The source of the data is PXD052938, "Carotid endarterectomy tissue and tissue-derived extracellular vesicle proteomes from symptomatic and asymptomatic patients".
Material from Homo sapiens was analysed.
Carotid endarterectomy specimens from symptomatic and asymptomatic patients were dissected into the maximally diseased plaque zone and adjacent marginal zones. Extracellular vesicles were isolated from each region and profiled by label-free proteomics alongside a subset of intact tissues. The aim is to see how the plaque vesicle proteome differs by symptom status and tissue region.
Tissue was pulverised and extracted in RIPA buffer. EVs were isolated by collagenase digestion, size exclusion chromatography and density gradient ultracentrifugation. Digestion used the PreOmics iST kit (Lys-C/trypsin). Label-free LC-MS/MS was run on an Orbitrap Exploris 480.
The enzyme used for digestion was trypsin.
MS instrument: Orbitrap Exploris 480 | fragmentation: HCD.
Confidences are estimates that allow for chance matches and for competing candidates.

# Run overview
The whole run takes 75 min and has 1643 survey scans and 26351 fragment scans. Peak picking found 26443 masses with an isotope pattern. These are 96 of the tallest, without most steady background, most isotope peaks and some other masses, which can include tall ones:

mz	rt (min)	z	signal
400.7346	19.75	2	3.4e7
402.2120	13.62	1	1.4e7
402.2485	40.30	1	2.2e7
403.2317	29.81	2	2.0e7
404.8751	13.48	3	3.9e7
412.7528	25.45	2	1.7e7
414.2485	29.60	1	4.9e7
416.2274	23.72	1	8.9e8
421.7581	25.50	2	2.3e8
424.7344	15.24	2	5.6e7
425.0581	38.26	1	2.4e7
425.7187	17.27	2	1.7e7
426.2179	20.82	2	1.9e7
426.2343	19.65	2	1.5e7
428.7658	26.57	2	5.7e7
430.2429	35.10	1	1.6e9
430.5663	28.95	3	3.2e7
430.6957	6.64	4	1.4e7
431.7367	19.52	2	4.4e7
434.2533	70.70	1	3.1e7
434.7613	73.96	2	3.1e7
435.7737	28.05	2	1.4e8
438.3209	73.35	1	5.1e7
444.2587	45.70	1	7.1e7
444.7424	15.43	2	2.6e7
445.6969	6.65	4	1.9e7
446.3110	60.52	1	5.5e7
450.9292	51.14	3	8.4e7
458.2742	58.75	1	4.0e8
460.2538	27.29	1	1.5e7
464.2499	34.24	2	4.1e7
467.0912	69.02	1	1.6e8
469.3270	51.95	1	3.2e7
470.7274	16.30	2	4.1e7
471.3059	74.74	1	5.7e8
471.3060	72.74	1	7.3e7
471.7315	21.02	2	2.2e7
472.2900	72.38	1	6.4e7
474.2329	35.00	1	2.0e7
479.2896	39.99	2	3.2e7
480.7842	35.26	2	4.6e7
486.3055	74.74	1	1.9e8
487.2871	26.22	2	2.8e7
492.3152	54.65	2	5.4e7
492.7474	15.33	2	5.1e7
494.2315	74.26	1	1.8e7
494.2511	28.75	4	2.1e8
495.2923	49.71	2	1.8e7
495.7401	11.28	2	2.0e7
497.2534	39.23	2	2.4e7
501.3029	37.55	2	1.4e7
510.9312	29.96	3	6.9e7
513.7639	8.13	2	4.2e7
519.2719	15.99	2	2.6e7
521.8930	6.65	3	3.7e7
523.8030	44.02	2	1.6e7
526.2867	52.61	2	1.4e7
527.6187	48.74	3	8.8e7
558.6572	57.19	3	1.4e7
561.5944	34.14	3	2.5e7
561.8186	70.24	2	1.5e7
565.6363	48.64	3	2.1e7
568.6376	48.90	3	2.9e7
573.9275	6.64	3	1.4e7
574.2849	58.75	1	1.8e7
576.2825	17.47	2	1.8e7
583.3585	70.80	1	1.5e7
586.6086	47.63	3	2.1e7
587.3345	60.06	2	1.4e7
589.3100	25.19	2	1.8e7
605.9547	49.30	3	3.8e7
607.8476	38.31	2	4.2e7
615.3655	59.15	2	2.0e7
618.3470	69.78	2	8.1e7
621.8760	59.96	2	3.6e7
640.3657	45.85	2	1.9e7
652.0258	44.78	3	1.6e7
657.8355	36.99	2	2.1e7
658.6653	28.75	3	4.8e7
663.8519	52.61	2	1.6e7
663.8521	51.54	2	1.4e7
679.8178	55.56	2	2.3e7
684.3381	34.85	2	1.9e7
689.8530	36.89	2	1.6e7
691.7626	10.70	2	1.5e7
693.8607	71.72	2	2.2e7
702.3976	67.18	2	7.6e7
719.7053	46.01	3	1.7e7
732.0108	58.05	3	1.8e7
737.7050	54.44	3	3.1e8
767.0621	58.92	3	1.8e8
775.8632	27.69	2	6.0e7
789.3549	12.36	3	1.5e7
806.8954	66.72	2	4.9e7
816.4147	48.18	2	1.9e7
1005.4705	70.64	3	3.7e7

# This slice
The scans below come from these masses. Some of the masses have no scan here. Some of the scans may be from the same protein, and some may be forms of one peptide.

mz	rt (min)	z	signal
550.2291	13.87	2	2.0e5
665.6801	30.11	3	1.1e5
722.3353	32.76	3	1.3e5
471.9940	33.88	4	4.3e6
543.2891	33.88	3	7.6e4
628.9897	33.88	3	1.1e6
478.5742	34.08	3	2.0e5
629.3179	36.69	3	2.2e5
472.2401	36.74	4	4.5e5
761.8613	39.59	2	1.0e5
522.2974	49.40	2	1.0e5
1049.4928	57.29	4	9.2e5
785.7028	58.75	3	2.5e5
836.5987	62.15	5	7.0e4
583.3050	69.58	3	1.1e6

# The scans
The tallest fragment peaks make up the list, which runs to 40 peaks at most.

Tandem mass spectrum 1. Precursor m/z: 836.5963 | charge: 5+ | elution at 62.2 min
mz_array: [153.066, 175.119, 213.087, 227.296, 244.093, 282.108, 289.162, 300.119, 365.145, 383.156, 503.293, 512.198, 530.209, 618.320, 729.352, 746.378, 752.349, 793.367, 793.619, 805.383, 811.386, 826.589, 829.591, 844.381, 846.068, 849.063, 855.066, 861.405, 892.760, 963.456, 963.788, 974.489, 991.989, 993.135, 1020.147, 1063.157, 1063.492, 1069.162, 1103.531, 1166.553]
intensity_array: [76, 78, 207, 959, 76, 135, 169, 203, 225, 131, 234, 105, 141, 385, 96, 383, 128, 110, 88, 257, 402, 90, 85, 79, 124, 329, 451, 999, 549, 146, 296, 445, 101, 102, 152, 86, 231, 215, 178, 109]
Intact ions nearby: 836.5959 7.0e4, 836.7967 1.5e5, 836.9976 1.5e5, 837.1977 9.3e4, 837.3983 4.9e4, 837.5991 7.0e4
First choice: EQGLRDIASTPHELYRN[+0.9840]DYATMLPDSTEIDQDTINR
Probability correct: 0.25
Alternatives: EQ[+0.9840]GLRDIASTPHELYRNDYATMLPDSTEIDQDTINR (0.10)
Too few site-determining ions to place the modification firmly.
Matched peaks (first sequence):
861.405,y7
892.760,b23^3
855.066,b22^3
974.489,y8
811.386,b21^3
618.320,y5
746.378,y6
963.788,b25^3+i
503.293,y4
1069.162,b28^3
213.087,PD internal
300.119,PDS internal
1103.531,y9
289.162,y2
963.456,b25^3
530.209,PDSTE internal
282.108,PDS-H2O internal
752.349,y13^2
729.352,y6-NH3
844.381,y7-NH3
175.119,y1
244.093,DQ internal

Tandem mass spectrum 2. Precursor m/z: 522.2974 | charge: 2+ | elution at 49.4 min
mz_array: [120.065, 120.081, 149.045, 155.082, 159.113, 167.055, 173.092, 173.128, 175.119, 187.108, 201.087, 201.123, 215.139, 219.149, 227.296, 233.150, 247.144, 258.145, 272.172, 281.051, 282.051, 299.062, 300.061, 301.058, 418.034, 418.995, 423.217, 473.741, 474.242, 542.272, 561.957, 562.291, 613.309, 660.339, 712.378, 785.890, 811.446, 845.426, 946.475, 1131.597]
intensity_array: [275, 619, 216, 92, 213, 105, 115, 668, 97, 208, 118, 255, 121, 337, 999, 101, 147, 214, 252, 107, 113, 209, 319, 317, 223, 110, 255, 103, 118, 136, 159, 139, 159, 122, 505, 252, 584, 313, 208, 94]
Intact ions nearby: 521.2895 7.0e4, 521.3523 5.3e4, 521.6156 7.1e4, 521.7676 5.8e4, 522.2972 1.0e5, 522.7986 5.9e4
First choice: GTVHFAVVIT
Probability correct: 0.99
Matched peaks:
120.081,Imm-F
811.446,b8
712.378,b7
120.065,y1
258.145,b3
613.309,b6
542.272,b5
215.139,y2-H2O
233.150,y2

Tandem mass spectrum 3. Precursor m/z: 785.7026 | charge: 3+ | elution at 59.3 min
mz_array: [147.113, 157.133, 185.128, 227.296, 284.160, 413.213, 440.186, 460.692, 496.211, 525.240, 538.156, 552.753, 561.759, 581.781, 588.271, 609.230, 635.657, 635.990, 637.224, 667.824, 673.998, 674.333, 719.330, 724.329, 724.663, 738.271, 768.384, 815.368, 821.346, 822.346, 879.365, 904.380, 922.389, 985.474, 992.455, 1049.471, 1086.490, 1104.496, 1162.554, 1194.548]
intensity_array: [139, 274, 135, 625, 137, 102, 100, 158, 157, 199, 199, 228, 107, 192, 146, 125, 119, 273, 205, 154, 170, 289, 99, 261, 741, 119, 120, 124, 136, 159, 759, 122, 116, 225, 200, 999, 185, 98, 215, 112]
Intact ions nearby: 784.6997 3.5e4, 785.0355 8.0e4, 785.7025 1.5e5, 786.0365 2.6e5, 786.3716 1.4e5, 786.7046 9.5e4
First choice: ALC[+47.9847]DRDVTVTAIGIGDM[+15.9949]FHEK
Probability correct: 0.85
Matched peaks:
1049.471,y9
879.365,y7
674.333,y18^3+i
157.133,a2
724.329,y19^3
552.753,b10-H2O^2
985.474,y9-CH4SO
1162.554,y10
992.455,y8
538.156,C[+47.9847]DRD internal
525.240,y9^2
581.781,y10^2
673.998,y18^3
822.346,y6
667.824,y12^2
588.271,b11-H2O^2
147.113,y1
821.346,b7
185.128,b2
815.368,y7-CH4SO
904.380,b8-H2O
922.389,b8
561.759,b10^2
413.213,y3
440.186,y7^2
1104.496,b10-H2O

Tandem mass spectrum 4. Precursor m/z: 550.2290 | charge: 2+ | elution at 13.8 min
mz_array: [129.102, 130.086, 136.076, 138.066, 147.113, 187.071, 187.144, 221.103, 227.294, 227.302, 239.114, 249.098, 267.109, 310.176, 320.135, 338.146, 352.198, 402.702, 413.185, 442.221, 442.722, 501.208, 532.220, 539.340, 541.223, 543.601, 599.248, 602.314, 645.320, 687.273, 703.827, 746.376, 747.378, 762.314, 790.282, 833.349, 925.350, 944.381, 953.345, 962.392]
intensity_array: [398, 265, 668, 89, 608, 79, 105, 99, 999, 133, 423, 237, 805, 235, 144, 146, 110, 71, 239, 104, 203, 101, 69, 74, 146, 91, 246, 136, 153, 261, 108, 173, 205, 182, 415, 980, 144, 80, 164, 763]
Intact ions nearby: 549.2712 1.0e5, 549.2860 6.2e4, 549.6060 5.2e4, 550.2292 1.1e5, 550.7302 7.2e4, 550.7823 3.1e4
First choice: HEAYGECYK
Probability correct: 0.99
Matched peaks:
833.349,y7
267.109,b2
962.392,y8
136.076,Imm-Y
147.113,y1
239.114,a2
790.282,b7
129.102,y1-H2O
130.086,y1-NH3
687.273,b6
599.248,y5
413.185,y3
249.098,b2-H2O
310.176,y2
762.314,y6
953.345,b8
541.223,precursor-H2O^2
338.146,b3
320.135,b3-H2O
925.350,a8
501.208,b4
944.381,y8-H2O
187.071,GE internal

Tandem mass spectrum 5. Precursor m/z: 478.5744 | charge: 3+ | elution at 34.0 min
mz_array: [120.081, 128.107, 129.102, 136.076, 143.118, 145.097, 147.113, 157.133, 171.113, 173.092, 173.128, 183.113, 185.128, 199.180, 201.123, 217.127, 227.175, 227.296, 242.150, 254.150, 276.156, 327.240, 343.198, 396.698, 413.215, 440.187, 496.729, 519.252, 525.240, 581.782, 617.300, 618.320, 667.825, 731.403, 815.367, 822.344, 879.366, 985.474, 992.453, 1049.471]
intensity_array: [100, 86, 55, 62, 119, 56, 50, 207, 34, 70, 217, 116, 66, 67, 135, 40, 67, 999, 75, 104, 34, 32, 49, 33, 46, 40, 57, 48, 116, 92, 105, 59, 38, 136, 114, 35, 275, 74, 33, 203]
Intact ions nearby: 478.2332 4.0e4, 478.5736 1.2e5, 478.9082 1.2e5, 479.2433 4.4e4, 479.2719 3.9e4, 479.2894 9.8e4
Against scan 3, this peptide measures about 921.38 Da lighter. Recurring here: scan 3's y6, y7, y7^2, y8, y9, y9^2, y10^2 and y12^2.
First choice: VTAIGIGDM[+15.9949]FHEK
Probability correct: 0.99
Matched peaks:
879.366,y7
173.128,a2
157.133,AI-CO internal
1049.471,y9
201.123,b2
143.118,IG-CO internal
183.113,b2-H2O
525.240,y9^2
815.367,y7-CH4SO
617.300,y11^2
254.150,b3-H2O
120.081,Imm-F
581.782,y10^2
242.150,AIG internal
985.474,y9-CH4SO
173.092,TA internal
185.128,AI internal
496.729,y8^2
145.097,TA-CO internal
129.102,y1-H2O
147.113,y1
343.198,TAIG internal
413.215,y3
440.187,y7^2
667.825,y12^2
822.344,y6
276.156,y2
171.113,IG internal
992.453,y8

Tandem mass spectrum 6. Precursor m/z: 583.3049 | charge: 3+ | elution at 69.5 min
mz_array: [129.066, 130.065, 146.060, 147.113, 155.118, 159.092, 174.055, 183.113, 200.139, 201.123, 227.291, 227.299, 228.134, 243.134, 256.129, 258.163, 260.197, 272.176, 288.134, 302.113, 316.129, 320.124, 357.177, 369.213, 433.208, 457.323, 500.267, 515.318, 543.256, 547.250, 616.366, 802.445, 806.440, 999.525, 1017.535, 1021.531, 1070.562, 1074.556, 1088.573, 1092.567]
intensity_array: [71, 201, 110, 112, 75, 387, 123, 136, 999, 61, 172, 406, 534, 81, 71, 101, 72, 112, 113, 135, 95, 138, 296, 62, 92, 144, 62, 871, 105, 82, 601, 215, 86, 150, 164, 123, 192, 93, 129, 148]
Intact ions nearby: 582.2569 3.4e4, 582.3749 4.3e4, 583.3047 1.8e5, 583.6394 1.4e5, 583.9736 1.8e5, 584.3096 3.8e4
First choice: NLEW[+3.9949]IAGGTWTPSALK
Probability correct: 0.75
Alternatives: NLEWIAGGTW[+3.9949]TPSALK (0.10)
Too few site-determining ions to place the modification firmly.
Matched peaks (first sequence):
200.139,a2
515.318,y5
616.366,y6
228.134,b2
159.092,Imm-W
357.177,b3
802.445,y7
1070.562,y11-H2O
1017.535,y10
999.525,y10-H2O
320.124,EW[+3.9949] internal
302.113,EW[+3.9949]-H2O internal
1088.573,y11
288.134,TW internal
147.113,y1
258.163,y5^2
433.208,LEW[+3.9949] internal
547.250,b4
243.134,LE internal
260.197,y2
129.066,AG internal
256.129,PSA internal
369.213,PSAL internal
500.267,y10-H2O^2
201.123,y4-NH3^2

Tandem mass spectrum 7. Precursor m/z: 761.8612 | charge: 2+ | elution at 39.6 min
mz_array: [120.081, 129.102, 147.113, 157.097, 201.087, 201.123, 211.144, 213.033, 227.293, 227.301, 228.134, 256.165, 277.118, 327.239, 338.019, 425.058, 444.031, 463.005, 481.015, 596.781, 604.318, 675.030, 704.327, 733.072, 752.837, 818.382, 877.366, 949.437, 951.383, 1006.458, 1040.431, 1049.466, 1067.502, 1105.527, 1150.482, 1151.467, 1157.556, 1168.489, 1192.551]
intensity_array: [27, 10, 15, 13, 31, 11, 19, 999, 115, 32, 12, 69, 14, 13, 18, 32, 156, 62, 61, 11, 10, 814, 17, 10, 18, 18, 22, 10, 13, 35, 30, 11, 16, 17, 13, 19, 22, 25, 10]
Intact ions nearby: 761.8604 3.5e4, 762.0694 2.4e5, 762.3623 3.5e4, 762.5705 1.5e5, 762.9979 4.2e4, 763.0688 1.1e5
First choice: VGVVQYSHEGTFEA
Probability correct: 0.90
Matched peaks:
256.165,b3
201.087,y2-H2O
1040.431,y9
120.081,Imm-F
1168.489,y10
877.366,y8
1157.556,b11
1151.467,y10-NH3
157.097,b2
1150.482,y10-H2O
129.102,a2

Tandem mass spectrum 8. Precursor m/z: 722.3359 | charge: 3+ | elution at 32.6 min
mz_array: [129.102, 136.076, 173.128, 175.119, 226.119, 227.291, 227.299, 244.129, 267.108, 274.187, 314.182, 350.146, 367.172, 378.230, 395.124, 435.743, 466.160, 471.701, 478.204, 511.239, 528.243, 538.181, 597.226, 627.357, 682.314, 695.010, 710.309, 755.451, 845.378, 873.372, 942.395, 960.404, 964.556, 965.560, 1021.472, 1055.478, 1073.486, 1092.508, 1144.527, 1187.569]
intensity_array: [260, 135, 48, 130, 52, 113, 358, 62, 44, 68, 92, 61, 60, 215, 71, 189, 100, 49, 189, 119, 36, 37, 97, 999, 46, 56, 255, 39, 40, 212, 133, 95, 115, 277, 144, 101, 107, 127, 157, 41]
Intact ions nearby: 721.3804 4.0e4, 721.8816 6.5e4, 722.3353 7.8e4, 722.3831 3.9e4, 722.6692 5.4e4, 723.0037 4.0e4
First choice: HESENLYSIAC[+47.9847]DKPQQVR
Probability correct: 0.90
Matched peaks:
627.357,y5
710.309,b6
378.230,y6^2
873.372,b7
435.743,y7^2
1144.527,b10
1021.472,y8
136.076,Imm-Y
942.395,b8-H2O
175.119,y1
1092.508,y9
511.239,y8^2
1073.486,b9
1055.478,b9-H2O
466.160,AC[+47.9847]DK internal
597.226,b5
960.404,b8
314.182,y5^2
395.124,C[+47.9847]DK internal
274.187,y2
244.129,DK internal
226.119,PQ internal
471.701,b8-H2O^2
682.314,a6
267.108,b2
845.378,a7
755.451,y6
528.243,b9-H2O^2

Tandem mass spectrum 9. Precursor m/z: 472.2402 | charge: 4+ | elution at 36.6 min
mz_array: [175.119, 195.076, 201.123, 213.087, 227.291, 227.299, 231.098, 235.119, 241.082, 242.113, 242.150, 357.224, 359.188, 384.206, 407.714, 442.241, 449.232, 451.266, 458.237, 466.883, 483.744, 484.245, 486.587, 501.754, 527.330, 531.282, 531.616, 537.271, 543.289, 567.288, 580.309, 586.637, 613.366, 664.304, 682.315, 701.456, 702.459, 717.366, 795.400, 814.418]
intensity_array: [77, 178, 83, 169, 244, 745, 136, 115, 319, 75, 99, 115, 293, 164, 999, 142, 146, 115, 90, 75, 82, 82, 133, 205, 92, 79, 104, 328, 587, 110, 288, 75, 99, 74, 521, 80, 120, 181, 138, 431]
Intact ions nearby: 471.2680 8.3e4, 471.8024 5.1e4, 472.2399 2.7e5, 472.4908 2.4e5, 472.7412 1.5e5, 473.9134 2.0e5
First choice: EQ[+0.9840]GLRDIASTPHELYR
Probability correct: 0.90
Matched peaks:
407.714,y6^2
543.289,y14^3
682.315,b6-H2O
814.418,y6
537.271,y9^2
241.082,b2-H2O
359.188,y5^2
580.309,y4
501.754,y8^2
717.366,y5
449.232,y7-H2O^2
442.241,GLRD internal
795.400,b7-H2O
231.098,a2
486.587,y12^3
235.119,PH internal
451.266,y3
567.288,b5-H2O
458.237,y7^2
175.119,y1

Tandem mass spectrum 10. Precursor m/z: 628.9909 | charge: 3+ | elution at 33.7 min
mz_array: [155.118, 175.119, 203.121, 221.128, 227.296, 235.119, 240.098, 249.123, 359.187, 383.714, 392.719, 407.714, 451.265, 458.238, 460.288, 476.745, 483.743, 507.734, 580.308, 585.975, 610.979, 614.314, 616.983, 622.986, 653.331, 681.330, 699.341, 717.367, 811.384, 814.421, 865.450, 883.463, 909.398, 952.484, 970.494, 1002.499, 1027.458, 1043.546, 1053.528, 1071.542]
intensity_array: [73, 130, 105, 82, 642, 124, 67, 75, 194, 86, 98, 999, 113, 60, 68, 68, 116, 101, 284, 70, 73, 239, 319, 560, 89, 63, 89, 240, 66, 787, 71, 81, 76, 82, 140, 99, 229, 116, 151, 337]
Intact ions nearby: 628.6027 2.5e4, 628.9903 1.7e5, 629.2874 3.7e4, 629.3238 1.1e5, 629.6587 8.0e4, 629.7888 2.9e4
Against scan 9, the neutral mass is about 0.98 Da lighter. Shared peaks include scan 9's y1, y3, y4, y5, y5^2, y6, y6^2 and y7^2.
First choice: EQGLRDIASTPHELYR
Probability correct: 0.99
Matched peaks:
407.714,y6^2
814.421,y6
622.986,precursor-H2O^3
1071.542,b10
580.308,y4
717.367,y5
359.187,y5^2
1053.528,b10-H2O
970.494,b9
175.119,y1
235.119,PH internal
1043.546,a10
451.265,y3
1002.499,y8
653.331,b12^2
699.341,b6
952.484,b9-H2O
883.463,b8
865.450,b8-H2O
585.975,y15^3
476.745,b9-H2O^2
240.098,b2-H2O
681.330,b6-H2O
458.238,y7^2

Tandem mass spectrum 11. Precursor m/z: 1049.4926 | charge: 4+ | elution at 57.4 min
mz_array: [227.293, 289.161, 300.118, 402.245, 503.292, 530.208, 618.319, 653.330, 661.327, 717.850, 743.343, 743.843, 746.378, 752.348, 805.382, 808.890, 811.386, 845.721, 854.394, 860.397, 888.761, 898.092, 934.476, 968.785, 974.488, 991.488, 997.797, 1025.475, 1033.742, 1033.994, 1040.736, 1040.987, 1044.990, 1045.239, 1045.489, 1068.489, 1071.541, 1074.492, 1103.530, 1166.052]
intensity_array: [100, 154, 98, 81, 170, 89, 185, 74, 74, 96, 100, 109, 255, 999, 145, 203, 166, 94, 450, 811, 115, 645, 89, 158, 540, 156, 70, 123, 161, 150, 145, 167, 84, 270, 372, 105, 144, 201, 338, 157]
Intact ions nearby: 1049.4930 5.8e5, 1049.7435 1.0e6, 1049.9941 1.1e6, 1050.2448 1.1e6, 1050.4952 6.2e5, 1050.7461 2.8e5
First choice: EQGLRDIASTPHELYRN[+0.9840]DYATM[+15.9949]LPDSTEIDQDTINR
Probability correct: 0.80
Alternatives: EQGLRDIASTPHELYR[+0.9840]NDYATM[+15.9949]LPDSTEIDQDTINR (0.10)
Too few site-determining ions to place the modification firmly.
Matched peaks (first sequence):
752.348,y13^2
860.397,b22^3
898.092,b23^3
974.488,y8
1045.489,precursor-NH3^4+i
1103.530,y9
1045.239,precursor-NH3^4
746.378,y6
808.890,y14^2
1074.492,b28^3
618.319,y5
503.292,y4
811.386,b21^3
968.785,b25^3
1166.052,b20^2
991.488,b17^2
289.161,y2
1071.541,b10
743.843,y13-H2O^2+i
743.343,y13-H2O^2
300.118,PDS internal
717.850,b13^2
530.208,PDSTE internal
1044.990,precursor-H2O^4
402.245,y3
653.330,b12^2
661.327,b17^3
997.797,b26^3

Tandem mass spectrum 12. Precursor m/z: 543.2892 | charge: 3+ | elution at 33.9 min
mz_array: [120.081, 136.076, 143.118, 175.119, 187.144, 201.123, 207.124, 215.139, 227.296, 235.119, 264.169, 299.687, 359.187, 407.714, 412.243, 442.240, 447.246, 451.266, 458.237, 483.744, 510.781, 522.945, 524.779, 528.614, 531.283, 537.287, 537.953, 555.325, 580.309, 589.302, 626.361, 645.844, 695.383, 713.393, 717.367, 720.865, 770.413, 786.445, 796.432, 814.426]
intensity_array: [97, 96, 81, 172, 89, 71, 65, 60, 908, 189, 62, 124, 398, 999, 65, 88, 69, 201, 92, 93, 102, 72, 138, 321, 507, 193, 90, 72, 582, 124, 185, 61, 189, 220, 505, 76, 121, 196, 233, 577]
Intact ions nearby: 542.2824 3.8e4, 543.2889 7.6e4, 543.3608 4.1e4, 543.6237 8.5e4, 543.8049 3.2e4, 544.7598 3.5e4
Relative to scan 10, this peptide measures about 257.11 Da lighter. The two peak together, so the shorter may have broken off the longer in the ion source. Recurring here: scan 10's y1, y3, y4, y5, y5^2, y6^2 and y7^2. Moved by the same mass, divided by the ion's charge: that scan's b6 to 442.240 (b4 here), b8 to 626.361 (b6 here), b9 to 713.393 (b7 here), b12^2 to 524.779 (b10^2 here).
First choice: GLRDIASTPHELYR
Probability correct: 0.99
Matched peaks:
407.714,y6^2
580.309,y4
814.426,precursor^2
717.367,y5
359.187,y5^2
796.432,b8-H2O
713.393,b7
451.266,y3
537.287,precursor-H2O^3
695.383,b7-H2O
235.119,PH internal
626.361,b6
175.119,y1
524.779,b10^2
589.302,b11^2
136.076,Imm-Y
458.237,y7^2
442.240,b4
143.118,a2
720.865,y12-NH3^2
555.325,b5
447.246,b9-H2O^2
207.124,PH-CO internal
645.844,b12^2

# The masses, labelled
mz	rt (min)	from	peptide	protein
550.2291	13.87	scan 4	HEAYGECYK	COL6A2
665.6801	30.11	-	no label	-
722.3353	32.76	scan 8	HESENLYSIAC[+47.9847]DKPQQVR	COL6A2
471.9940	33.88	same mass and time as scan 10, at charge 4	EQGLRDIASTPHELYR	COL6A2
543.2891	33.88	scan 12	GLRDIASTPHELYR	COL6A2
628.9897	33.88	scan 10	EQGLRDIASTPHELYR	COL6A2
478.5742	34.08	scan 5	VTAIGIGDM[+15.9949]FHEK	COL6A2
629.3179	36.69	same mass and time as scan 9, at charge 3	EQ[+0.9840]GLRDIASTPHELYR	COL6A2
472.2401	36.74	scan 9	EQ[+0.9840]GLRDIASTPHELYR	COL6A2
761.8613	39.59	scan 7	VGVVQYSHEGTFEA	COL6A2
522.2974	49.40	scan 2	GTVHFAVVIT	COL6A2
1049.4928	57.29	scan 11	EQGLRDIASTPHELYRN[+0.9840]DYATM[+15.9949]LPDSTEIDQDTINR (site uncertain)	COL6A2
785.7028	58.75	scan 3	ALC[+47.9847]DRDVTVTAIGIGDM[+15.9949]FHEK	COL6A2
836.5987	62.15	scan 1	EQGLRDIASTPHELYRN[+0.9840]DYATMLPDSTEIDQDTINR (only a guess)	COL6A2, if the peptide is right
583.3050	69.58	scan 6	NLEW[+3.9949]IAGGTWTPSALK (site uncertain)	COL6A2

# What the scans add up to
- Scans 2, 3, 4, 5, 6, 7, 8, 9, 10, 11 and 12: 10 peptides of Collagen alpha-2(VI) chain (COL6A2, P12110). These scans cover residues 152-161, 198-233, 240-248, 660-673, 693-708 and 746-784 of its 1019 residues. Scan 1 may belong here too.